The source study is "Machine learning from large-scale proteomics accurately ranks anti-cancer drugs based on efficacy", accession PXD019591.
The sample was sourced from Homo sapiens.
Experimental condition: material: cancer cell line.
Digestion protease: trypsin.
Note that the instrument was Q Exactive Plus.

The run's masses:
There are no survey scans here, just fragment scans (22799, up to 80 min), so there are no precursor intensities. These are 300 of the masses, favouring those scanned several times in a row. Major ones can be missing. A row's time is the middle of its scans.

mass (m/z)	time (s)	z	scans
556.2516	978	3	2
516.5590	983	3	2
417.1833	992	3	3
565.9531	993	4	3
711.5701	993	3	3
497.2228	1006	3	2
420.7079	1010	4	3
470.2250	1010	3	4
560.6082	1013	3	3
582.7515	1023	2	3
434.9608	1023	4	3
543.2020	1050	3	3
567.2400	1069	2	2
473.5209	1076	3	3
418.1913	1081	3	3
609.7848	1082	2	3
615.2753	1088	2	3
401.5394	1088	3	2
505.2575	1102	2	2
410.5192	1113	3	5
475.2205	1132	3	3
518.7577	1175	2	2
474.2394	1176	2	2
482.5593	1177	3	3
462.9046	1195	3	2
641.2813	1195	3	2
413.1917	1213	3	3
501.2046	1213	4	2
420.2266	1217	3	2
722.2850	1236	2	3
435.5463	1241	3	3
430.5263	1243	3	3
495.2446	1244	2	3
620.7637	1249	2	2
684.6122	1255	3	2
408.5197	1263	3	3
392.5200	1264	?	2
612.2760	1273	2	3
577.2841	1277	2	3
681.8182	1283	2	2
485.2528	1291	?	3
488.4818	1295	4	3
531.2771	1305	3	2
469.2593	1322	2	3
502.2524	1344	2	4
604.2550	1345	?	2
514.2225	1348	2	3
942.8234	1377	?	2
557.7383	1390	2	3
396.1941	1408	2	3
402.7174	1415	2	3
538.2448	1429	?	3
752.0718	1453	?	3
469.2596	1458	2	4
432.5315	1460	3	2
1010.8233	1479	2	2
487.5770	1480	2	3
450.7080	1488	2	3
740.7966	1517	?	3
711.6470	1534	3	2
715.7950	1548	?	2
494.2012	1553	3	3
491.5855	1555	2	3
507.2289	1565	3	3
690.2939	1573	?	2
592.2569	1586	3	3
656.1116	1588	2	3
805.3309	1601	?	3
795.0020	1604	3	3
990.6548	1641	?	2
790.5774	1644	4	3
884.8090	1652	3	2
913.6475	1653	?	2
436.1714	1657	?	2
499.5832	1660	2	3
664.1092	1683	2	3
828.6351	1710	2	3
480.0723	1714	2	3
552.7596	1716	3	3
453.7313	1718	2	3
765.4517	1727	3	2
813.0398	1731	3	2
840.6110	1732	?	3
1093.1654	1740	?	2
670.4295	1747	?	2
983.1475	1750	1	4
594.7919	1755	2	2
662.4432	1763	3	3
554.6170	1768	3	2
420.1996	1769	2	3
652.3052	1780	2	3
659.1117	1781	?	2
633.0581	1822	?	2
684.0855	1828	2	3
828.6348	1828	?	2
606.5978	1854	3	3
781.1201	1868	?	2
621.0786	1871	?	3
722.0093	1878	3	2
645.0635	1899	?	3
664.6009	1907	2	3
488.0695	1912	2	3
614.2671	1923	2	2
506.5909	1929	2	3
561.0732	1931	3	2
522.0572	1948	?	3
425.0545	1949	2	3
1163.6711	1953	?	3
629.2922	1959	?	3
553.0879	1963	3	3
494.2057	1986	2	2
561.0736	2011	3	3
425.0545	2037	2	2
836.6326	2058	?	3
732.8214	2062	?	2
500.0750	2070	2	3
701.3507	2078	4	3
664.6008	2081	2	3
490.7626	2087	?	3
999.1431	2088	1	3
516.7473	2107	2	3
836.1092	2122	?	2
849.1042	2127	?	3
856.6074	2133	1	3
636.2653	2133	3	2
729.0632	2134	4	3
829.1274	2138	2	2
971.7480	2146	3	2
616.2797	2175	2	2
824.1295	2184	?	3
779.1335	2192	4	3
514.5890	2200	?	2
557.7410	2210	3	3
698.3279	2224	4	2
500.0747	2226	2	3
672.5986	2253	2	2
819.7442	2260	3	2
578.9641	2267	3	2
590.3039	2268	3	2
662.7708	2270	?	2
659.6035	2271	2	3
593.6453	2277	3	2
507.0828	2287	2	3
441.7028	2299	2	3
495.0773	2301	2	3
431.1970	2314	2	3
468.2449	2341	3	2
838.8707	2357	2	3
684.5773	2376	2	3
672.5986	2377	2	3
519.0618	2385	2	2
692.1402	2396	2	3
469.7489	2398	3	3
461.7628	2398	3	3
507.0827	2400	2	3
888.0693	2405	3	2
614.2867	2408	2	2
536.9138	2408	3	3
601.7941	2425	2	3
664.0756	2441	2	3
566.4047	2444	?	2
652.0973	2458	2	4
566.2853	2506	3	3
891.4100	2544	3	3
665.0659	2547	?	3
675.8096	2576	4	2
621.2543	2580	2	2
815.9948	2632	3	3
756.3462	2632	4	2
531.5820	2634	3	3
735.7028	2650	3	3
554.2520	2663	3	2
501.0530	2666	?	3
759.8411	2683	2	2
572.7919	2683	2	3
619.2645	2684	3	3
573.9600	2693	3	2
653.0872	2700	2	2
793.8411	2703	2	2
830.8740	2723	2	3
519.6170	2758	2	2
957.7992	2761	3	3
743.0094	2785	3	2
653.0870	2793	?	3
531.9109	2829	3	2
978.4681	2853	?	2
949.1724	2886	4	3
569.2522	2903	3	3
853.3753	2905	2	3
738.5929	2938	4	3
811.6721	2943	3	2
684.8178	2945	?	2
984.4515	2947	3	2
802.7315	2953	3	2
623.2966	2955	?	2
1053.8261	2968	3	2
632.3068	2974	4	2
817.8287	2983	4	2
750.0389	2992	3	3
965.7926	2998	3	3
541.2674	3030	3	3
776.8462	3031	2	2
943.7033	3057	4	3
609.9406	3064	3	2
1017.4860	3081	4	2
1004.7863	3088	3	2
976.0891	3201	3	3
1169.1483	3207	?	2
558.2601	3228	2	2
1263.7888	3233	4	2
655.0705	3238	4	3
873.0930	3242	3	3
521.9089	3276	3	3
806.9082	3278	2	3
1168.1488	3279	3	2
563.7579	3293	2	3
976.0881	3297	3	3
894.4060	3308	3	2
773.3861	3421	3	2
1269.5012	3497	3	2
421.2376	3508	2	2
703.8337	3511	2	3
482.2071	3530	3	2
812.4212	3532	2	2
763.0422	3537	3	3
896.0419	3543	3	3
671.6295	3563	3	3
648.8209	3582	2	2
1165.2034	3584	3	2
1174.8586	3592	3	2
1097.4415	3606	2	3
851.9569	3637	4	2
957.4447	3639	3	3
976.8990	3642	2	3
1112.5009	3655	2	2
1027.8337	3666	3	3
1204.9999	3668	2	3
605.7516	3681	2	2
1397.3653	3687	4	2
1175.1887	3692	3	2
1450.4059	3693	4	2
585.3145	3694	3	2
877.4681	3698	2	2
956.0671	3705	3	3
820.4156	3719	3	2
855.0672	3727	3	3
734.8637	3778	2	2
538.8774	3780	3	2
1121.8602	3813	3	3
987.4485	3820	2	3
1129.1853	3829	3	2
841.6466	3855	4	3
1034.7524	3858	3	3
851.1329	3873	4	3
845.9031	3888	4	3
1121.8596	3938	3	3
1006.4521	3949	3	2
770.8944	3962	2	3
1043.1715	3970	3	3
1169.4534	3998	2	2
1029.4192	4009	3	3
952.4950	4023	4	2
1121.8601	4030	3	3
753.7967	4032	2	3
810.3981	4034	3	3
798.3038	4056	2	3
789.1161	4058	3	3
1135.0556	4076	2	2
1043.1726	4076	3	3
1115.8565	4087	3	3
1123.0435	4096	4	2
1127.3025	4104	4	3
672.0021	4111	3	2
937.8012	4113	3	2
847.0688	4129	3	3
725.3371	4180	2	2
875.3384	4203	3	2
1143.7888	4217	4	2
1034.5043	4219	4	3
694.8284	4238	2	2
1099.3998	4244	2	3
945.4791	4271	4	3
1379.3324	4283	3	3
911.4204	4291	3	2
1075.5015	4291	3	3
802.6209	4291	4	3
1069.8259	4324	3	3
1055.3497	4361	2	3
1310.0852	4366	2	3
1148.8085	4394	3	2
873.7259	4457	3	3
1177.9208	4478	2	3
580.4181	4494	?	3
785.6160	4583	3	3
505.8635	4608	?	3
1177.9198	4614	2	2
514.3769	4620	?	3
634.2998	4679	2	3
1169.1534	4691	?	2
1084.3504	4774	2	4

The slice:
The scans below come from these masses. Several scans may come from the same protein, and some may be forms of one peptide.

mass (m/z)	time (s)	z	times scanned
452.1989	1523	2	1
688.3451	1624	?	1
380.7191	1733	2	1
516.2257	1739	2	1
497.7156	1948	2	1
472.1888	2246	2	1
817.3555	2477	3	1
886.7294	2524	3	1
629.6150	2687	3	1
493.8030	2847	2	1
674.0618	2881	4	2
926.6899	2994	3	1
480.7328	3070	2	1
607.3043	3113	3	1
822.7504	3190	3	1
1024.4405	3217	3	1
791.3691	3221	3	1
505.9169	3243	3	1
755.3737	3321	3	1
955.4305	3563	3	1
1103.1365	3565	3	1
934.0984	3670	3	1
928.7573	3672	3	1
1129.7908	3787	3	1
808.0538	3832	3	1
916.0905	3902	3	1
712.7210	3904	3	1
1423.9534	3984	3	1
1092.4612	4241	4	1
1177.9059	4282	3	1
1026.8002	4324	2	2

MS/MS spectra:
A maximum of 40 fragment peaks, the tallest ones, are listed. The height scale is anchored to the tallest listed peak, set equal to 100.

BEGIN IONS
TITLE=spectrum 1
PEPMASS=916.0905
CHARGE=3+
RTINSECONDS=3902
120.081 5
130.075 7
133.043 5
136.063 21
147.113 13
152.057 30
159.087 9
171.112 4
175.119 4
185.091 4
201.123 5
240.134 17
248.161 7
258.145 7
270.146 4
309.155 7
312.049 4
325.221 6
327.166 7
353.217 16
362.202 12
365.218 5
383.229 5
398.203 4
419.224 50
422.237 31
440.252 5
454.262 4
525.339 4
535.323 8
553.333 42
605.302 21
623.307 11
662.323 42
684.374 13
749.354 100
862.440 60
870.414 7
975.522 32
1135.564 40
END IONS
Peptide call: VASISLPTSC[Carbamidomethyl]AS[Phospho]AGTQC[Carbamidomethyl]LISGWGNTK
Confidence in the match: very weak, 25%
Not ruled out: VASIS[Phospho]LPTSC[Carbamidomethyl]ASAGTQC[Carbamidomethyl]LISGWGNTK (very weak, 20%); VASISLPTSC[Carbamidomethyl]ASAGT[Phospho]QC[Carbamidomethyl]LISGWGNTK (very weak, 15%); VASISLPTS[Phospho]C[Carbamidomethyl]ASAGTQC[Carbamidomethyl]LISGWGNTK (very weak, 15%)
Protein: Serine protease 1 (PRSS1, P00760, Bos taurus), a common contaminant, if the peptide is right
Ions assigned, taking the likeliest candidate: 133.043 [C(cam) immonium]; 147.113 [y1]; 171.112 [b2]; 201.123 [SI internal]; 240.134 [b3-18]; 248.161 [y2]; 258.145 [b3]; 353.217 [b4-18]; 362.202 [y3]; 419.224 [y4]; 440.252 [b5-18]; 553.333 [b6-18]; 605.302 [y5]; 623.307 [y11-18(2+)]; 662.323 [y6]; 749.354 [y7]; 862.440 [y8]; 975.522 [y9]; 1135.564 [y10]

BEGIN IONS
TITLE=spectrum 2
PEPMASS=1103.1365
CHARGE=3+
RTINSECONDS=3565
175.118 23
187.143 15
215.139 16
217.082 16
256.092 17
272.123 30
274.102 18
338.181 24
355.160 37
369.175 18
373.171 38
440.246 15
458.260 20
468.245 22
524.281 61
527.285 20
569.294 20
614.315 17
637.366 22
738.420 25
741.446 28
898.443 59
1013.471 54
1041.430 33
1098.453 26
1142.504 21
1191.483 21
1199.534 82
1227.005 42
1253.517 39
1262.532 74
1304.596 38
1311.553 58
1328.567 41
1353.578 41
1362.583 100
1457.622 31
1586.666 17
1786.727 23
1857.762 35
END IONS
Peptide call: VGDTITVAAWNHSAS[Phospho]MEEEGEDC[Carbamidomethyl]TLSVYR
Confidence in the match: strong, 85%
Not ruled out: VGDTITVAAWNHS[Phospho]ASMEEEGEDC[Carbamidomethyl]TLSVYR (very weak, 15%)
Protein: Leucine zipper protein 1 (LUZP1, Q86V48)
Ions assigned, taking the likeliest candidate: 175.118 [y1]; 187.143 [TI-28 internal]; 215.139 [TI internal]; 217.082 [DT internal]; 256.092 [GDT-18 internal]; 272.123 [b3]; 274.102 [GDT internal]; 338.181 [y2]; 355.160 [b4-18]; 373.171 [b4]; 468.245 [b5-18]; 524.281 [y4]; 569.294 [b6-18]; 637.366 [y5]; 738.420 [y6]; 898.443 [y7]; 1013.471 [y8]; 1041.430 [y18-98(2+)]; 1098.453 [y19-98(2+)]; 1142.504 [y9]; 1191.483 [y20-98(2+)]; 1199.534 [y10]; 1227.005 [y21-98(2+)]; 1262.532 [y22-98(2+)]; 1311.553 [y11-17]; 1328.567 [y11]; 1362.583 [y24-98(2+)]; 1457.622 [y12]; 1586.666 [y13]; 1786.727 [y15-98]; 1857.762 [y16-98]

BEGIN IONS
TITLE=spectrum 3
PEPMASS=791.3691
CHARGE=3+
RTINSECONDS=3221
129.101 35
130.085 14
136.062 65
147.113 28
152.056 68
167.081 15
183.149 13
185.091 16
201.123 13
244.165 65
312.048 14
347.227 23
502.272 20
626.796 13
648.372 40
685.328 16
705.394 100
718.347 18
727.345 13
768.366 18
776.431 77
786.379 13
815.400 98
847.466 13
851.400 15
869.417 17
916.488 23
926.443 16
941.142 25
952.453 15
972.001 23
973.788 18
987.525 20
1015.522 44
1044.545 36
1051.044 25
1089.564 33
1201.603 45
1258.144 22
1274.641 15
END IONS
Peptide call: ETGFHLTTTNQGAS[Phospho]AAGPGFSLK
Confidence in the match: very strong, 99%
Protein: Cyclin-dependent kinase 11A (CDK11A, Q9UQ88) (or a close relative)
Ions assigned: 129.101 [y1-18]; 130.085 [y1-17]; 147.113 [y1]; 347.227 [y3]; 626.796 [y13-18(2+)]; 648.372 [y6]; 685.328 [b6]; 705.394 [y7]; 768.366 [b7-18]; 776.431 [y8]; 786.379 [b7]; 847.466 [y9]; 869.417 [b8-18]; 916.488 [y10-98]; 987.525 [y11-98]; 1044.545 [y12-98]

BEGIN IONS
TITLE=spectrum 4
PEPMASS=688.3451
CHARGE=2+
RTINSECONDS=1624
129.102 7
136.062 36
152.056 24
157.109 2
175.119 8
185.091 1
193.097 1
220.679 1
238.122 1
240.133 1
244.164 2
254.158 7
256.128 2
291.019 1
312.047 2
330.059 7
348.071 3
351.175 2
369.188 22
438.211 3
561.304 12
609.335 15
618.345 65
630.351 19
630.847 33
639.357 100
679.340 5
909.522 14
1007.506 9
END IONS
Peptide call: RPDS[Phospho]PTRPTLR
Confidence in the match: strong, 90%
Protein: [F-actin]-monooxygenase MICAL3 (MICAL3, Q7RTP6)
Ions assigned: 157.109 [y1-18]; 175.119 [y1]; 254.158 [b2]; 351.175 [b3-18]; 369.188 [b3]; 438.211 [b4-98]; 561.304 [y10-98(2+)]; 639.357 [precursor-98(2+)]; 679.340 [precursor-18(2+)]; 909.522 [y8-98]; 1007.506 [y8]

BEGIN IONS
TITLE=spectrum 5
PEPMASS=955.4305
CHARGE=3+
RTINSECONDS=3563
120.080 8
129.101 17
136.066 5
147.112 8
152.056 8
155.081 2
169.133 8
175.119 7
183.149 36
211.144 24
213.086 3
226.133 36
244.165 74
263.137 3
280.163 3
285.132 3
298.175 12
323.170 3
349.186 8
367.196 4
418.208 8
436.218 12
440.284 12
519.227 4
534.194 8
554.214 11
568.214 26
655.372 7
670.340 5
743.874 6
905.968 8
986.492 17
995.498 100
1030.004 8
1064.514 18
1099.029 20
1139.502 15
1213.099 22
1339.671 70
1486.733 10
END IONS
Peptide call: GS[Phospho]VPLSSS[Phospho]PPATHFPDETEITNPVPK
Confidence in the match: weak, 60%
Not ruled out: GSVPLS[Phospho]SS[Phospho]PPATHFPDETEITNPVPK (very weak, 15%); GSVPLSS[Phospho]S[Phospho]PPATHFPDETEITNPVPK (very weak, 5%)
Protein: DNA topoisomerase 2-alpha (TOP2A, P11388), if the peptide is right
Ions assigned, taking the likeliest candidate: 120.080 [F immonium]; 129.101 [y1-18]; 147.112 [y1]; 183.149 [PL-28 internal]; 211.144 [PL internal]; 213.086 [PD internal]; 244.165 [y2]; 280.163 [PLS-18 internal]; 285.132 [HF internal]; 298.175 [PLS internal]; 323.170 [b4-98]; 367.196 [PPAT internal]; 440.284 [y4]; 655.372 [y6]; 670.340 [y12(2+)]; 743.874 [y13(2+)]; 986.492 [y18-18(2+)]; 995.498 [y18(2+)]; 1030.004 [y19-98(2+)]; 1339.671 [y12]; 1486.733 [y13]

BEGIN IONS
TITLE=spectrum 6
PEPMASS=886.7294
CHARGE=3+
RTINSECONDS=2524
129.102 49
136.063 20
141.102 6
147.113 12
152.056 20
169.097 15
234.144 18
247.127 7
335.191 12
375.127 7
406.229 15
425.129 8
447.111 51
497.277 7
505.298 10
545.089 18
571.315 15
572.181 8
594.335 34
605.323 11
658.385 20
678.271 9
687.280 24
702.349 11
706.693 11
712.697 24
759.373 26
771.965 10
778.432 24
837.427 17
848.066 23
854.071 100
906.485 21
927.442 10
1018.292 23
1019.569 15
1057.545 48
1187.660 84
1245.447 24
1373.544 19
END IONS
Peptide call: EPEPAAGPQAEESATVS[Phospho]APAPMSPTR
Confidence in the match: very weak, 35%
Not ruled out: EPEPAAGPQAEESAT[Phospho]VSAPAPMSPTR (very weak, 10%); EPEPAAGPQAEES[Phospho]ATVSAPAPMSPTR (very weak, 10%)
Protein: Sodium channel modifier 1 (SCNM1, Q9BWG6), if the peptide is right
Ions assigned, taking the likeliest candidate: 759.373 [y7]; 854.071 [precursor-98(3+)]

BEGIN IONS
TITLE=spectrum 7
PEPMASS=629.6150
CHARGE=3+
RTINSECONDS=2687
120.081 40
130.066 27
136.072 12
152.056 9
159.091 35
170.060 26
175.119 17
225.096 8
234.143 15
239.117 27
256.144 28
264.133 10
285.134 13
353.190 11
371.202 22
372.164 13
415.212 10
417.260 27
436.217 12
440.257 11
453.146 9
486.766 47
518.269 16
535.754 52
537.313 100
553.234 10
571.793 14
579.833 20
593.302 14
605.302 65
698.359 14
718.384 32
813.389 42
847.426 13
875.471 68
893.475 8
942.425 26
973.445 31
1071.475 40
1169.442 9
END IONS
Peptide call: FLRPS[Phospho]DDEELSFHSK
Confidence in the match: very strong, 99%
Protein: CWF19-like protein 2 (CWF19L2, Q2TBE0)
Ions assigned: 120.081 [F immonium]; 234.143 [y2]; 353.190 [y3-18]; 371.202 [y3]; 372.164 [SFH internal]; 415.212 [y7-18(2+)]; 417.260 [b3]; 518.269 [y4]; 605.302 [y5]; 698.359 [b6-98]; 718.384 [y6]; 813.389 [b7-98]; 847.426 [y7]; 942.425 [b8-98]; 1071.475 [b9-98]; 1169.442 [b9]

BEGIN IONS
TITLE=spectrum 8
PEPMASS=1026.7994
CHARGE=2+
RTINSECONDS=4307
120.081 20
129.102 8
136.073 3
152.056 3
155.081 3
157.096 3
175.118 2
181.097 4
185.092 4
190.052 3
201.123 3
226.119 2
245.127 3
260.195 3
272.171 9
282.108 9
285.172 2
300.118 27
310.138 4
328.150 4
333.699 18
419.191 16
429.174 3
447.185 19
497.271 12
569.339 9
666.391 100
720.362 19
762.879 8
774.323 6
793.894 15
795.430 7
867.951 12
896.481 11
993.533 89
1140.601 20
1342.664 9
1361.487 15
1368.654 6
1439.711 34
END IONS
Peptide call: unassigned

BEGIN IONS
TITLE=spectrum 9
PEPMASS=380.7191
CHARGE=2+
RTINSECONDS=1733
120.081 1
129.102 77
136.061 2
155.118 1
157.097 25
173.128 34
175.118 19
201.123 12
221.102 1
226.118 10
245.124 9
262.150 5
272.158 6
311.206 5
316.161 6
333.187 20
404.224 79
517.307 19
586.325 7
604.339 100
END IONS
Peptide call: GVSLAASR
Confidence in the match: very strong, 99%
Protein: Enolase 1 (ENO1, P00924, Saccharomyces cerevisiae), a common contaminant
Ions assigned: 129.102 [a2]; 157.097 [b2]; 173.128 [SL-28 internal]; 175.118 [y1]; 201.123 [SL internal]; 226.118 [b3-18]; 245.124 [y2-17]; 262.150 [y2]; 272.158 [SLA internal]; 316.161 [y3-17]; 333.187 [y3]; 404.224 [y4]; 517.307 [y5]; 604.339 [y6]

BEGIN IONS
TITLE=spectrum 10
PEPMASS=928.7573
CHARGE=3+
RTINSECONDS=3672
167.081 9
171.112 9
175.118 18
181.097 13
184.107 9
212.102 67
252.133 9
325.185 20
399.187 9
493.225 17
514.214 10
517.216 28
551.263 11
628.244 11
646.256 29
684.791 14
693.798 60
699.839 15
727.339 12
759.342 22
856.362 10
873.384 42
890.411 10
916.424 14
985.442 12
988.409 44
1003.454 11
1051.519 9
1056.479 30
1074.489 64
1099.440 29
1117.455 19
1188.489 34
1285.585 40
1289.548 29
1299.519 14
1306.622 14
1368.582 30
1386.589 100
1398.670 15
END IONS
Peptide call: YPSPPMGSVSAPNLPTAEDNLEY[Phospho]VR
Confidence in the match: very strong, 99%
Protein: Crk-like protein (CRKL, P46109)
Ions assigned: 175.118 [y1]; 184.107 [PN-28 internal]; 212.102 [PN internal]; 325.185 [PNL internal]; 399.187 [PTAE internal]; 514.214 [PTAED internal]; 517.216 [y3]; 628.244 [y4-18]; 646.256 [y4]; 684.791 [y11-18(2+)]; 693.798 [y11(2+)]; 759.342 [y5]; 856.362 [y6-17]; 873.384 [y6]; 916.424 [b9]; 985.442 [b10-18]; 988.409 [y7]; 1003.454 [b10]; 1056.479 [y19(2+)]; 1074.489 [b11]; 1099.440 [y8-18]; 1117.455 [y8]; 1188.489 [y9]; 1285.585 [b13]; 1289.548 [y10]; 1368.582 [y11-18]; 1386.589 [y11]; 1398.670 [b14]

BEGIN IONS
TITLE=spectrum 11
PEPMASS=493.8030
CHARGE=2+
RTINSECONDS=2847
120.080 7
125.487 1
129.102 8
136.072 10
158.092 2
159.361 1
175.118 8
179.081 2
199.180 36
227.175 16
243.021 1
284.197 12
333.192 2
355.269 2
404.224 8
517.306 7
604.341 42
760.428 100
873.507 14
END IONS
Against scan 9, the neutral mass is about 226.17 Da heavier. Recurring here: that scan's y1, y3, y4, y5 and y6.
Peptide call: ILGVSLAASR
Confidence in the match: very strong, 99%
Protein: Enolase 1 (ENO1, P00924, Saccharomyces cerevisiae), a common contaminant
Ions assigned: 158.092 [y1-17]; 175.118 [y1]; 199.180 [a2]; 227.175 [b2]; 284.197 [b3]; 333.192 [y3]; 404.224 [y4]; 517.306 [y5]; 604.341 [y6]; 760.428 [y8]; 873.507 [y9]

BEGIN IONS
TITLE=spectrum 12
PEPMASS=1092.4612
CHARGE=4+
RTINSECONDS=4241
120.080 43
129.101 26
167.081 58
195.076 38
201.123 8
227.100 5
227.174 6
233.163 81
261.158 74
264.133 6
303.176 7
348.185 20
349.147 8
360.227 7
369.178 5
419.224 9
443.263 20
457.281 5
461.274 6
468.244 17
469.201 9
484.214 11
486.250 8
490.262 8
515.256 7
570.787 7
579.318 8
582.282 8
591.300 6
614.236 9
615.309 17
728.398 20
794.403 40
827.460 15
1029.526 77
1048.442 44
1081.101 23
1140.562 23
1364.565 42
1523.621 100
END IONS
Peptide call: FIVTLDGVPS[Phospho]PPGYM[Oxidation]S[Phospho]DQEEDMC[Carbamidomethyl]FEGMKPVNQTAASNK via the M+1 peak
Confidence in the match: very weak, 15%
Not ruled out: FIVTLDGVPS[Phospho]PPGY[Phospho]MSDQEEDMC[Carbamidomethyl]FEGM[Oxidation]KPVNQTAASNK via the M+1 peak (very weak, 10%); FIVTLDGVPS[Phospho]PPGY[Phospho]MSDQEEDM[Oxidation]C[Carbamidomethyl]FEGMKPVNQTAASNK via the M+1 peak (very weak, 10%); FIVTLDGVPS[Phospho]PPGY[Phospho]M[Oxidation]SDQEEDMC[Carbamidomethyl]FEGMKPVNQTAASNK via the M+1 peak (very weak, 10%)
Protein: Zinc finger CCCH domain-containing protein 14 (ZC3H14, Q6PJT7), if the peptide is right
Ions assigned, taking the likeliest candidate: 120.080 [F immonium]; 129.101 [y1-18]; 201.123 [VT internal]; 233.163 [a2]; 261.158 [b2]; 348.185 [y3]; 360.227 [b3]; 369.178 [DGVP internal]; 419.224 [y4]; 443.263 [b4-18]; 461.274 [b4]; 490.262 [y5]; 579.318 [y11(2+)]; 591.300 [y6]; 728.398 [b7-18]; 827.460 [b8-18]; 1029.526 [y10]

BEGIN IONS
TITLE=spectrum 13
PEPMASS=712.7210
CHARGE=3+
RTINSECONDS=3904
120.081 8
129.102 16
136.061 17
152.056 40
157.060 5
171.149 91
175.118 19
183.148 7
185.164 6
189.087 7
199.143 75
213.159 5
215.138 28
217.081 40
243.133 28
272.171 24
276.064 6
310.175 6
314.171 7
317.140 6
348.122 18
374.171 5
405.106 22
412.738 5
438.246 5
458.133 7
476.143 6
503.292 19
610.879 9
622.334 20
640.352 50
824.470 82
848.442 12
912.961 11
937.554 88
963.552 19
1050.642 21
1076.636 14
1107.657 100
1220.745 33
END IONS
Peptide call: VVIEAC[Carbamidomethyl]DELGIILAHTNLR
Confidence in the match: very strong, 99%
Protein: Bifunctional purine biosynthesis protein ATIC (ATIC, P31939)
Ions assigned: 171.149 [a2]; 175.118 [y1]; 185.164 [VI-28 internal]; 199.143 [b2]; 213.159 [VI internal]; 215.138 [IE-28 internal]; 243.133 [IE internal]; 276.064 [C[Carbamidomethyl]D internal]; 314.171 [IEA internal]; 405.106 [C[Carbamidomethyl]DE internal]; 412.738 [y7(2+)]; 476.143 [EAC[Carbamidomethyl]D internal]; 503.292 [y4]; 610.879 [y11(2+)]; 622.334 [y5-18]; 640.352 [y5]; 824.470 [y7]; 848.442 [y15(2+)]; 912.961 [y16(2+)]; 937.554 [y8]; 1050.642 [y9]; 1107.657 [y10]; 1220.745 [y11]

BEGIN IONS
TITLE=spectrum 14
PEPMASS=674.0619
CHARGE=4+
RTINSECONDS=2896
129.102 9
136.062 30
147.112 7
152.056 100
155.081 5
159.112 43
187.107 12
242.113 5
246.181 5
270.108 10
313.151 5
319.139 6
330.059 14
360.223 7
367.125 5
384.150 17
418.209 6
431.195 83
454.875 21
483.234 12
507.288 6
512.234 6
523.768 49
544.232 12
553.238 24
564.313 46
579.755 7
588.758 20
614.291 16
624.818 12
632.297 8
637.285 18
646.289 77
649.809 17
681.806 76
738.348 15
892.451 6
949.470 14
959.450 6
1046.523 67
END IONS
Peptide call: LMYEHNLQRTAC[Carbamidomethyl]NM[Oxidation]TYGSFGGVK
Confidence in the match: weak, 45%
Not ruled out: LM[Oxidation]YEHNLQRTAC[Carbamidomethyl]NMTYGSFGGVK (very weak, 15%)
Protein: Protein PTHB1 (BBS9, Q3SYG4), if the peptide is right
Ions assigned, taking the likeliest candidate: 129.102 [y1-18]; 147.112 [y1]; 246.181 [y2]; 360.223 [y4]; 507.288 [y5]; 579.755 [y11-18(2+)]

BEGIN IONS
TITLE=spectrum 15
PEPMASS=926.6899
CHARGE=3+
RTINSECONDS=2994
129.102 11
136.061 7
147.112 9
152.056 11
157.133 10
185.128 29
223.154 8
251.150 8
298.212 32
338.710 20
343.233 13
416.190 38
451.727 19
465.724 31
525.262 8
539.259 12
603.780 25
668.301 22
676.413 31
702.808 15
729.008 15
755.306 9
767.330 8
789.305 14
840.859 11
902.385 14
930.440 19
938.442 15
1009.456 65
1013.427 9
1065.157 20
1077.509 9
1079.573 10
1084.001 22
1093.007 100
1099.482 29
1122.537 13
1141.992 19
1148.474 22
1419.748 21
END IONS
Peptide call: HIVNHDDVFEES[Phospho]EELS[Phospho]SDEEMK
Confidence in the match: very weak, 30%
Not ruled out: HIVNHDDVFEESEELS[Phospho]S[Phospho]DEEMK (very weak, 30%); HIVNHDDVFEES[Phospho]EELSS[Phospho]DEEMK (very weak, 25%)
Protein: Erbin (ERBIN, Q96RT1)
Ions assigned, taking the likeliest candidate: 129.102 [y1-18]; 147.112 [y1]; 223.154 [a2]; 251.150 [b2]; 416.190 [b7(2+)]; 465.724 [b8(2+)]; 539.259 [b9(2+)]; 603.780 [b10(2+)]; 668.301 [b11(2+)]; 702.808 [b12-98(2+)]; 767.330 [b13-98(2+)]; 930.440 [b8]; 1077.509 [b9]

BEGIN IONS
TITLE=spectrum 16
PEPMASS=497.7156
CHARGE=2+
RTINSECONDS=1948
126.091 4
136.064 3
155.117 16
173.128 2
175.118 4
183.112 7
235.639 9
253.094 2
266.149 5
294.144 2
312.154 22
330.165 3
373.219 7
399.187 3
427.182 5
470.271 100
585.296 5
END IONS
Peptide call: S[Phospho]LEDPPTR
Confidence in the match: very strong, 99%
Protein: Leucine zipper protein 1 (LUZP1, Q86V48)
Ions assigned: 175.118 [y1]; 183.112 [b2-98]; 235.639 [y4(2+)]; 253.094 [a2]; 312.154 [b3-98]; 373.219 [y3]; 427.182 [b4-98]; 470.271 [y4]; 585.296 [y5]

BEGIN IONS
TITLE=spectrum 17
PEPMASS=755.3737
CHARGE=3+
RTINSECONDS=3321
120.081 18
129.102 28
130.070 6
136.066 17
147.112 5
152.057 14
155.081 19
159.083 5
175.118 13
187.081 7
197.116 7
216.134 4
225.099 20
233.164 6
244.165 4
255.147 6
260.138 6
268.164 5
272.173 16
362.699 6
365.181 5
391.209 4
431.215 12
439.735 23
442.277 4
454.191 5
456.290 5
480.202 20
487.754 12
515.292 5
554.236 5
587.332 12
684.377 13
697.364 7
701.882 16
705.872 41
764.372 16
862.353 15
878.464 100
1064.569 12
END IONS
Peptide call: SHPYS[Phospho]PLPGLASVPGHMALPR
Confidence in the match: strong, 95%
Protein: Fos-related antigen 2 (FOSL2, P15408)
Ions assigned: 155.081 [PG internal]; 175.118 [y1]; 225.099 [b2]; 255.147 [y2-17]; 268.164 [LPG internal]; 272.173 [y2]; 362.699 [y6(2+)]; 391.209 [y7(2+)]; 431.215 [b8-98(2+)]; 439.735 [y8(2+)]; 456.290 [y4]; 480.202 [b8(2+)]; 554.236 [b5-98]; 587.332 [y5]; 701.882 [y14(2+)]; 764.372 [b7-98]; 862.353 [b7]; 878.464 [y8]; 1064.569 [y10]

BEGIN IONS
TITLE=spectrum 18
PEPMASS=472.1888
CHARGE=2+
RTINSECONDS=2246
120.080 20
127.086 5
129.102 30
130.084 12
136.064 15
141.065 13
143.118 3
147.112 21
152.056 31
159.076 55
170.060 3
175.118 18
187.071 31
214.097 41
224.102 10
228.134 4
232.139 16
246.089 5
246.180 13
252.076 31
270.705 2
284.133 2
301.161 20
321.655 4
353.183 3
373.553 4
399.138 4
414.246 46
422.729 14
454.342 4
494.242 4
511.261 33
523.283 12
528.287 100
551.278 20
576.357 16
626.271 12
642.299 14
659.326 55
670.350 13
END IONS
Peptide call: DAMNLS[Phospho]GR
Confidence in the match: very strong, 99%
Protein: Serine/threonine-protein kinase WNK1 (WNK1, Q9H4A3)
Ions assigned: 159.076 [a2]; 175.118 [y1]; 187.071 [b2]; 228.134 [NL internal]; 232.139 [y2]; 246.089 [MN internal]; 301.161 [y3-98]; 399.138 [y3]; 414.246 [y4-98]; 528.287 [y5-98]; 659.326 [y6-98]

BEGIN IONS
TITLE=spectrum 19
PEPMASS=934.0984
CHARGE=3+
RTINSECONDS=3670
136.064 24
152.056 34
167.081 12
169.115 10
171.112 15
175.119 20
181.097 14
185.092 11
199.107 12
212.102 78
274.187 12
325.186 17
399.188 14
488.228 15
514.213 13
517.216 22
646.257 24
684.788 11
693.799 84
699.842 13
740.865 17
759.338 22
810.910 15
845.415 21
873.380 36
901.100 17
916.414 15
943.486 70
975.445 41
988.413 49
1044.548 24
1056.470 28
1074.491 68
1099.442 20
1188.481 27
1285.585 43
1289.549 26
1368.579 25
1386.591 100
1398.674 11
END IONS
Compared with scan 10, the neutral mass is about 16.02 Da heavier. The peaks in common include that scan's y4, y5, y6, y7, y9, y10, y11 and y11(2+).
Peptide call: YPSPPM[Oxidation]GSVSAPNLPTAEDNLEY[Phospho]VR
Confidence in the match: moderate, 80%
Not ruled out: YPSPPMGSVSAP[Oxidation]NLPTAEDNLEY[Phospho]VR (very weak, 10%)
Protein: Crk-like protein (CRKL, P46109)
Ions assigned, taking the likeliest candidate: 167.081 [PS-18 internal]; 171.112 [PT-28 internal]; 175.119 [y1]; 181.097 [PT-18 internal]; 185.092 [PS internal]; 199.107 [PT internal]; 212.102 [PN internal]; 274.187 [y2]; 325.186 [PNL internal]; 399.188 [PTAE internal]; 514.213 [PTAED internal]; 517.216 [y3]; 646.257 [y4]; 684.788 [y11-18(2+)]; 693.799 [y11(2+)]; 759.338 [y5]; 873.380 [y6]; 975.445 [y17-18(2+)]; 988.413 [y7]; 1099.442 [y8-18]; 1188.481 [y9]; 1289.549 [y10]; 1368.579 [y11-18]; 1386.591 [y11]

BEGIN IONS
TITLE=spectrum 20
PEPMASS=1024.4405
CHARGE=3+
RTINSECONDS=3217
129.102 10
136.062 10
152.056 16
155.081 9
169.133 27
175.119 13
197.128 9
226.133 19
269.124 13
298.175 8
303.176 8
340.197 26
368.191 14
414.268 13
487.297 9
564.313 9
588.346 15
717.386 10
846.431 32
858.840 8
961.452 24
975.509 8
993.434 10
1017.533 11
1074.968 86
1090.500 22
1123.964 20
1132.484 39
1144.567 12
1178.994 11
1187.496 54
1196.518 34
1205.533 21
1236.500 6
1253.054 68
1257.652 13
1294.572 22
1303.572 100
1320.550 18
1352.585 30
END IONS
Peptide call: GGGPVTLQDYRLPDS[Phospho]DDDEDEETAIQR
Confidence in the match: very strong, 99%
Protein: Isoform 3 of Abscission/NoCut checkpoint regulator (ZFYVE19, Q96K21-3)
Ions assigned: 155.081 [GP internal]; 169.133 [PV-28 internal]; 175.119 [y1]; 197.128 [PV internal]; 269.124 [b4]; 298.175 [PVT internal]; 303.176 [y2]; 340.197 [a5]; 368.191 [b5]; 487.297 [y4]; 564.313 [b7-18]; 588.346 [y5]; 717.386 [y6]; 846.431 [y7]; 858.840 [y15-98(2+)]; 961.452 [y8]; 993.434 [y17-98(2+)]; 1074.968 [y18-98(2+)]; 1090.500 [y9]; 1123.964 [y18(2+)]; 1132.484 [y19-98(2+)]; 1144.567 [b11]; 1196.518 [y20-98(2+)]; 1205.533 [y10]; 1236.500 [y20-18(2+)]; 1253.054 [y21-98(2+)]; 1257.652 [b12]; 1303.572 [y22-98(2+)]; 1320.550 [y11]

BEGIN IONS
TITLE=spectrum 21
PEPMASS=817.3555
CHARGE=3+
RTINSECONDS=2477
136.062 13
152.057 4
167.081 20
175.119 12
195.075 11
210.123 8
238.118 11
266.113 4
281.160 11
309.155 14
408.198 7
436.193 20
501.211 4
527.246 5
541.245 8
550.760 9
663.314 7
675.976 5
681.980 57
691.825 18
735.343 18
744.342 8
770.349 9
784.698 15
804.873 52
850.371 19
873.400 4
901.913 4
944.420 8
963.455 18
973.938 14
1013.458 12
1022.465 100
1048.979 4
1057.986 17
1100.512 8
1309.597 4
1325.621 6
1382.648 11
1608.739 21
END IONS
Peptide call: AS[Phospho]PAPGSGHPEGPGAHLDMNSLDR
Confidence in the match: very strong, 99%
Protein: Mitochondrial import receptor subunit TOM70 (TOMM70, O94826)
Ions assigned: 175.119 [y1]; 238.118 [b3-98]; 309.155 [b4-98]; 436.193 [PGSGH internal]; 550.760 [y9(2+)]; 663.314 [y12(2+)]; 691.825 [y13(2+)]; 735.343 [y6]; 744.342 [b9-98]; 784.698 [precursor-98(3+)]; 804.873 [y15(2+)]; 850.371 [y7]; 873.400 [y16(2+)]; 901.913 [y17(2+)]; 963.455 [y8]; 973.938 [y19(2+)]; 1013.458 [y20-18(2+)]; 1022.465 [y20(2+)]; 1048.979 [y21-18(2+)]; 1057.986 [y21(2+)]; 1100.512 [y9]; 1325.621 [y12]; 1382.648 [y13]; 1608.739 [y15]

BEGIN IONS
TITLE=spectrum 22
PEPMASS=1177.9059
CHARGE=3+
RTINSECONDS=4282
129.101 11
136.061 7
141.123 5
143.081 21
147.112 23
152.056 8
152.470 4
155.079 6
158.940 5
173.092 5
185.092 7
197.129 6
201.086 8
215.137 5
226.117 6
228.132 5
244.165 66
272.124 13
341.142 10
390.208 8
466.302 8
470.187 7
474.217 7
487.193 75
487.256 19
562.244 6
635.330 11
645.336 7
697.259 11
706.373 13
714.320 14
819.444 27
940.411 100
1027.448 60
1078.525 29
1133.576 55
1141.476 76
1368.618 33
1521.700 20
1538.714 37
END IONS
Peptide call: AAETDPGMVHLALGSDLTTLGLNLNSPENLY[Phospho]PK
Confidence in the match: strong, 90%
Protein: CCR4-NOT transcription complex subunit 2 (CNOT2, Q9NZN8)
Ions assigned: 129.101 [y1-18]; 143.081 [b2]; 147.112 [y1]; 155.079 [PG internal]; 173.092 [AE-28 internal]; 185.092 [SP internal]; 197.129 [LT-18 internal]; 201.086 [AE internal]; 215.137 [LT internal]; 228.132 [LN internal]; 244.165 [y2]; 272.124 [b3]; 341.142 [PEN internal]; 470.187 [b5-18]; 487.193 [y3]; 562.244 [y9-18(2+)]; 635.330 [PGMVHL internal]; 697.259 [PENLY[Phospho] internal]; 714.320 [y5]; 940.411 [y7]; 1027.448 [y8]; 1141.476 [y9]; 1368.618 [y11]; 1521.700 [y13-17]; 1538.714 [y13]

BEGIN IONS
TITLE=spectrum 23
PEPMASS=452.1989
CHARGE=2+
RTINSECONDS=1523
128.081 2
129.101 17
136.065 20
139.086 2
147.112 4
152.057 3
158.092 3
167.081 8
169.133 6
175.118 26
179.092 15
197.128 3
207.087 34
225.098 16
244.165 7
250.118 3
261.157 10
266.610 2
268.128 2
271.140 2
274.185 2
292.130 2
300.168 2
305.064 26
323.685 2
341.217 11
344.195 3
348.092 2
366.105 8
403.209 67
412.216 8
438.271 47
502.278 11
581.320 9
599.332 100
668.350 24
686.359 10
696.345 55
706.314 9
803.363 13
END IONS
Peptide call: HS[Phospho]PPMVR
Confidence in the match: very strong, 99%
Protein: Phosphoribosyl pyrophosphate synthase-associated protein 2 (PRPSAP2, O60256)
Ions assigned: 158.092 [y1-17]; 175.118 [y1]; 207.087 [b2-98]; 274.185 [y2]; 300.168 [y5(2+)]; 305.064 [b2]; 403.209 [precursor-98(2+)]; 502.278 [y4]; 599.332 [y5]; 668.350 [y6-98]

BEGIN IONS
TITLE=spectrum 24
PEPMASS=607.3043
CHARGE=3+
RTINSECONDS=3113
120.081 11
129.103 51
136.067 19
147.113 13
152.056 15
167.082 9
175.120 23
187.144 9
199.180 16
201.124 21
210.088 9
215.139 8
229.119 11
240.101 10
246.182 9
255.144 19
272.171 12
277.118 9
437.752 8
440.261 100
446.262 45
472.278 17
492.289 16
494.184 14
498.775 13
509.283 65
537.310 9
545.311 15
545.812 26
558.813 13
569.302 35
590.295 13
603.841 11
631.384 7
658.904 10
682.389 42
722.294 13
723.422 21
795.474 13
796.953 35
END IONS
Peptide call: IHY[Phospho]LDTTTLIEPAPR
Confidence in the match: very strong, 98%
Protein: Crk-like protein (CRKL, P46109)
Ions assigned: 175.120 [y1]; 255.144 [y2-17]; 272.171 [y2]; 440.261 [y4]; 494.184 [b3]; 569.302 [y5]; 682.389 [y6]; 722.294 [b5]; 795.474 [y7]

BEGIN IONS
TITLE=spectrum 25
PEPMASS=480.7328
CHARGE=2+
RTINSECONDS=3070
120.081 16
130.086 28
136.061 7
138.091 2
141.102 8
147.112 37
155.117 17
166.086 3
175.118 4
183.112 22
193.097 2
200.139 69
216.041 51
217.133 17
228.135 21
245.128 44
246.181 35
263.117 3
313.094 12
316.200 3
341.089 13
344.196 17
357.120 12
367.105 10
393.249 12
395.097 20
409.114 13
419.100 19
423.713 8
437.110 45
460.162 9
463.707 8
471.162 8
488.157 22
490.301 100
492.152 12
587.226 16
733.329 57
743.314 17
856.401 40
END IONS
Peptide call: NLY[Phospho]PFVK
Confidence in the match: very strong, 99%
Protein: Bifunctional purine biosynthesis protein ATIC (ATIC, P31939)
Ions assigned: 120.081 [F immonium]; 130.086 [y1-17]; 147.112 [y1]; 200.139 [a2]; 216.041 [Y(ph) immonium]; 217.133 [PF-28 internal]; 228.135 [b2]; 245.128 [PF internal]; 246.181 [y2]; 313.094 [Y[Phospho]P-28 internal]; 341.089 [Y[Phospho]P internal]; 344.196 [PFV internal]; 357.120 [LY[Phospho] internal]; 393.249 [y3]; 423.713 [y6(2+)]; 471.162 [b3]; 488.157 [Y[Phospho]PF internal]; 490.301 [y4]; 587.226 [Y[Phospho]PFV internal]; 733.329 [y5]

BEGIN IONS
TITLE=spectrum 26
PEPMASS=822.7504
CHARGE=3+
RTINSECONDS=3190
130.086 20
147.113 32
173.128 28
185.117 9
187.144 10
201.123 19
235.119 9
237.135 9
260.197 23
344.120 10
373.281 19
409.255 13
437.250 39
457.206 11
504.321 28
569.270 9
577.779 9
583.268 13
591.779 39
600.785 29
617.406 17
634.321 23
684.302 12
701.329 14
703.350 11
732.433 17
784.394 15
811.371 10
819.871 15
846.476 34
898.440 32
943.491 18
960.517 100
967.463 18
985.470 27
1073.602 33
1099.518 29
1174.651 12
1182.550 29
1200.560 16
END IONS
Peptide call: SIVHPSYNSNT[Phospho]LNNDIMLIKL
Confidence in the match: moderate, 80%
Not ruled out: SIVHPSYNS[Phospho]NTLNNDIMLIKL (very weak, 5%)
Protein: Serine protease 1 (PRSS1, P00760, Bos taurus), a common contaminant
Ions assigned, taking the likeliest candidate: 173.128 [a2]; 187.144 [y3(2+)]; 201.123 [b2]; 235.119 [HP internal]; 237.135 [VH internal]; 260.197 [y2]; 344.120 [NND internal]; 373.281 [y3]; 409.255 [a4]; 437.250 [b4]; 457.206 [LNND internal]; 591.779 [b11-98(2+)]; 617.406 [y5]; 784.394 [b7]; 819.871 [b15-98(2+)]; 898.440 [b8]; 967.463 [b9-18]; 985.470 [b9]; 1073.602 [y9]; 1099.518 [b10]; 1182.550 [b11-98]

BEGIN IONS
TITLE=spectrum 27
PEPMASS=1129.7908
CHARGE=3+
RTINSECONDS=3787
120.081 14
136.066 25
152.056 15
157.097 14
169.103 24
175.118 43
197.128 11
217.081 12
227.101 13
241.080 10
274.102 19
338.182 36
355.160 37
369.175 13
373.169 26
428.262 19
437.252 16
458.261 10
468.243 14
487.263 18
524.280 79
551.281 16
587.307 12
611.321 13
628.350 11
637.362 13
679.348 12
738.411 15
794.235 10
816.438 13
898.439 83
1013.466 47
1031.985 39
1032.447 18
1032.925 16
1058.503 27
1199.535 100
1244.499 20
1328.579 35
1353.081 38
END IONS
Against scan 2, this peptide measures about 79.96 Da heavier. Recurring here: scan 2's y2, y4, y5, y6, y7, y8, y10 and y11.
Peptide call: VGDTITVAAWNHS[Phospho]AS[Phospho]MEEEGEDC[Carbamidomethyl]TLSVYR
Confidence in the match: moderate, 70%
Not ruled out: VGDTIT[Phospho]VAAWNHSAS[Phospho]MEEEGEDC[Carbamidomethyl]TLSVYR (very weak, 10%); VGDTIT[Phospho]VAAWNHS[Phospho]ASMEEEGEDC[Carbamidomethyl]TLSVYR (very weak, 10%)
Protein: Leucine zipper protein 1 (LUZP1, Q86V48)
Ions assigned, taking the likeliest candidate: 157.097 [b2]; 175.118 [y1]; 217.081 [DT internal]; 274.102 [GDT internal]; 338.182 [y2]; 355.160 [b4-18]; 373.169 [b4]; 437.252 [y3]; 468.243 [b5-18]; 524.280 [y4]; 587.307 [b6]; 637.362 [y5]; 738.411 [y6]; 898.439 [y7]; 1013.466 [y8]; 1199.535 [y10]; 1328.579 [y11]

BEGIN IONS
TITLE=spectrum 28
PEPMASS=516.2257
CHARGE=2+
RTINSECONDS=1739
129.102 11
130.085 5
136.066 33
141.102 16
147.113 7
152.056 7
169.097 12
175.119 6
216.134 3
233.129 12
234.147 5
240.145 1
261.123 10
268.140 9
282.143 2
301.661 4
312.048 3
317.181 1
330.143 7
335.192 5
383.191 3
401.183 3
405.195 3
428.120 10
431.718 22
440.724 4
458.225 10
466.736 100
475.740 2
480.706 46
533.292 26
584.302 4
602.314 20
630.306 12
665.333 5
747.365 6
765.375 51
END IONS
Peptide call: APYS[Phospho]PTTSK
Confidence in the match: very strong, 99%
Protein: Deubiquitinating protein VCPIP1 (VCPIP1, Q96JH7)
Ions assigned: 129.102 [y1-18]; 130.085 [y1-17]; 141.102 [a2]; 147.113 [y1]; 169.097 [b2]; 216.134 [y2-18]; 233.129 [PY-28 internal]; 234.147 [y2]; 261.123 [PY internal]; 301.661 [y6-98(2+)]; 317.181 [y3-18]; 335.192 [y3]; 383.191 [y7-98(2+)]; 401.183 [b4-98]; 428.120 [PYS[Phospho] internal]; 431.718 [y8-98(2+)]; 480.706 [y8(2+)]; 533.292 [y5]; 602.314 [y6-98]; 765.375 [y7-98]

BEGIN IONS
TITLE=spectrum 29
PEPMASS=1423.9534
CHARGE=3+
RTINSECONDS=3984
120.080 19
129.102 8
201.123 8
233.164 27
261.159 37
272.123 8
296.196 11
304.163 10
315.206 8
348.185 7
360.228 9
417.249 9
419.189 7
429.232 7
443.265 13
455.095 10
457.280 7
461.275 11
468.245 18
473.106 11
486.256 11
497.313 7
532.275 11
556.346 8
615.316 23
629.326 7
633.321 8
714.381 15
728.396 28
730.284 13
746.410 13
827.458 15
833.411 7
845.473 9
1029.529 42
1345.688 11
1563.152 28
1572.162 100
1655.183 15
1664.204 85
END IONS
Peptide call: FIVTLDGVPSPPGYMS[Phospho]DQEEDMC[Carbamidomethyl]FEGMKPVNQTAASNK
Confidence in the match: weak, 45%
Not ruled out: FIVTLDGVPS[Phospho]PPGYMSDQEEDMC[Carbamidomethyl]FEGMKPVNQTAASNK (very weak, 10%)
Protein: Zinc finger CCCH domain-containing protein 14 (ZC3H14, Q6PJT7), if the peptide is right
Ions assigned, taking the likeliest candidate: 120.080 [F immonium]; 129.102 [y1-18]; 201.123 [VT internal]; 233.164 [a2]; 261.159 [b2]; 272.123 [DGV internal]; 348.185 [y3]; 360.228 [b3]; 429.232 [VTLD internal]; 443.265 [b4-18]; 461.275 [b4]; 556.346 [b5-18]; 728.396 [b7-18]; 746.410 [b7]; 827.458 [b8-18]; 833.411 [y8]; 845.473 [b8]; 1029.529 [y10]; 1345.688 [y13]; 1572.162 [b28-98(2+)]; 1664.204 [y30-98(2+)]

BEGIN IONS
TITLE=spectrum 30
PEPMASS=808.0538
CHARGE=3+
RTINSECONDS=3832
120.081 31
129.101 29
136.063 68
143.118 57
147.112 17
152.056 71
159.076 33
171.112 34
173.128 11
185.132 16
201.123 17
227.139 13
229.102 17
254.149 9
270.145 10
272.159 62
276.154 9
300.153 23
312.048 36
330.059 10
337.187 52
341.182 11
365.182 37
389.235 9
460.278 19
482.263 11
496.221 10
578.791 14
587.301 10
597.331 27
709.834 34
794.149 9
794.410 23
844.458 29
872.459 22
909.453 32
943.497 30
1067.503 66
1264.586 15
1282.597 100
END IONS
Peptide call: TGIASSILDAISQGSES[Phospho]QHALEK
Confidence in the match: moderate, 80%
Not ruled out: TGIASSILDAISQGS[Phospho]ESQHALEK (very weak, 10%)
Protein: Ribonucleoprotein PTB-binding 2 (RAVER2, Q9HCJ3)
Ions assigned, taking the likeliest candidate: 129.101 [y1-18]; 147.112 [y1]; 159.076 [b2]; 254.149 [b3-18]; 272.159 [b3]; 276.154 [y2]; 300.153 [LDA internal]; 389.235 [y3]; 460.278 [y4]; 597.331 [y5]; 794.410 [y7-98]; 1067.503 [y10-98]; 1282.597 [y12-98]

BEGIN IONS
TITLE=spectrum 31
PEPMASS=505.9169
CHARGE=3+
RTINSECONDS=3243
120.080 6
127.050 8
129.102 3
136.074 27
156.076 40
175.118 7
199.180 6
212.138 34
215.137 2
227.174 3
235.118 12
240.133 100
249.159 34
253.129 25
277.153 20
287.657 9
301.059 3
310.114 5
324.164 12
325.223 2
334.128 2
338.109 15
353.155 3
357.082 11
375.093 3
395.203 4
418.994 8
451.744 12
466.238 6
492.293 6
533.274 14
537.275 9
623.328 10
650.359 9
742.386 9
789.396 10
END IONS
Peptide call: S[Phospho]GLIYLTNHIAPH
Confidence in the match: very strong, 99%
Protein: DNA-binding protein Ikaros (IKZF1, Q13422)
Ions assigned: 127.050 [b2-98]; 136.074 [Y immonium]; 156.076 [y1]; 199.180 [LI-28 internal]; 215.137 [LT internal]; 227.174 [LI internal]; 235.118 [y2-18]; 240.133 [b3-98]; 249.159 [IY-28 internal]; 253.129 [y2]; 277.153 [IY internal]; 287.657 [y5(2+)]; 310.114 [a3]; 324.164 [y3]; 338.109 [b3]; 353.155 [TNH internal]; 395.203 [y7(2+)]; 451.744 [y8(2+)]; 466.238 [LTNH internal]; 533.274 [y9(2+)]; 789.396 [y7]

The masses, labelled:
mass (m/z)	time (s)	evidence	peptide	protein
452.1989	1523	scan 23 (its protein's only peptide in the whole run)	HS[Phospho]PPMVR	PRPSAP2 (rests on one peptide)
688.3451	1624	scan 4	RPDS[Phospho]PTRPTLR	MICAL3
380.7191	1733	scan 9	GVSLAASR	ENO1 of Saccharomyces cerevisiae, a contaminant
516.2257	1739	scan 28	APYS[Phospho]PTTSK	VCPIP1
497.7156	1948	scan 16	S[Phospho]LEDPPTR	LUZP1
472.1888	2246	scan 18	DAMNLS[Phospho]GR	WNK1
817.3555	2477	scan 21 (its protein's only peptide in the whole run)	AS[Phospho]PAPGSGHPEGPGAHLDMNSLDR	TOMM70 (rests on one peptide)
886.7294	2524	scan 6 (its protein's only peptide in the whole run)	EPEPAAGPQAEESATVS[Phospho]APAPMSPTR (only a guess)	SCNM1, if the peptide is right (rests on one peptide)
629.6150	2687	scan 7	FLRPS[Phospho]DDEELSFHSK	CWF19L2
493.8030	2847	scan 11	ILGVSLAASR	ENO1 of Saccharomyces cerevisiae, a contaminant
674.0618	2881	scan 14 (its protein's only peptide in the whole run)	LMYEHNLQRTAC[Carbamidomethyl]NM[Oxidation]TYGSFGGVK (only a guess)	BBS9, if the peptide is right (rests on one peptide)
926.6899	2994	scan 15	HIVNHDDVFEES[Phospho]EELS[Phospho]SDEEMK (site uncertain)	ERBIN
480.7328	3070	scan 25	NLY[Phospho]PFVK	ATIC
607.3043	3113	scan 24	IHY[Phospho]LDTTTLIEPAPR	CRKL
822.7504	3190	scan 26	SIVHPSYNSNT[Phospho]LNNDIMLIKL (site uncertain)	PRSS1 of Bos taurus, a contaminant
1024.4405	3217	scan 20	GGGPVTLQDYRLPDS[Phospho]DDDEDEETAIQR	ZFYVE19
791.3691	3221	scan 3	ETGFHLTTTNQGAS[Phospho]AAGPGFSLK	CDK11A (or a close relative)
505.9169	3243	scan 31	S[Phospho]GLIYLTNHIAPH	IKZF1
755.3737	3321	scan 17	SHPYS[Phospho]PLPGLASVPGHMALPR	FOSL2
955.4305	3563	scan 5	GS[Phospho]VPLSSS[Phospho]PPATHFPDETEITNPVPK (uncertain)	TOP2A, if the peptide is right
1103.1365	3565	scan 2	VGDTITVAAWNHSAS[Phospho]MEEEGEDC[Carbamidomethyl]TLSVYR (site uncertain)	LUZP1
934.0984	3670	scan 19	YPSPPM[Oxidation]GSVSAPNLPTAEDNLEY[Phospho]VR (site uncertain)	CRKL
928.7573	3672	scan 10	YPSPPMGSVSAPNLPTAEDNLEY[Phospho]VR	CRKL
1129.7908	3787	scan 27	VGDTITVAAWNHS[Phospho]AS[Phospho]MEEEGEDC[Carbamidomethyl]TLSVYR (site uncertain)	LUZP1
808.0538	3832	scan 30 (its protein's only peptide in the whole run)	TGIASSILDAISQGSES[Phospho]QHALEK (site uncertain)	RAVER2 (rests on one peptide)
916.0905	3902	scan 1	VASISLPTSC[Carbamidomethyl]AS[Phospho]AGTQC[Carbamidomethyl]LISGWGNTK (only a guess)	PRSS1 of Bos taurus, a contaminant, if the peptide is right
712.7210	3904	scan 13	VVIEAC[Carbamidomethyl]DELGIILAHTNLR	ATIC
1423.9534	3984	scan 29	FIVTLDGVPSPPGYMS[Phospho]DQEEDMC[Carbamidomethyl]FEGMKPVNQTAASNK (only a guess)	ZC3H14, if the peptide is right
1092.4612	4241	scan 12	FIVTLDGVPS[Phospho]PPGYM[Oxidation]S[Phospho]DQEEDMC[Carbamidomethyl]FEGMKPVNQTAASNK via the M+1 peak (only a guess)	ZC3H14, if the peptide is right
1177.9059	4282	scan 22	AAETDPGMVHLALGSDLTTLGLNLNSPENLY[Phospho]PK	CNOT2
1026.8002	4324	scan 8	unknown	-

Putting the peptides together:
- Scans 2, 16 and 27: 2 peptides of Leucine zipper protein 1 (LUZP1, Q86V48). These scans cover residues 932-939 and 1009-1037 of its 1076 residues.
- Scans 9 and 11: 2 peptides of Enolase 1 (ENO1, P00924, Saccharomyces cerevisiae), a common contaminant. These scans cover residues 111-120 of its 437 residues.
- Scans 10, 19 and 24: 2 peptides of Crk-like protein (CRKL, P46109). These scans cover residues 90-129 of its 303 residues.
- Scans 13 and 25: 2 peptides of Bifunctional purine biosynthesis protein ATIC (ATIC, P31939). These scans cover residues 102-108 and 570-588 of its 592 residues.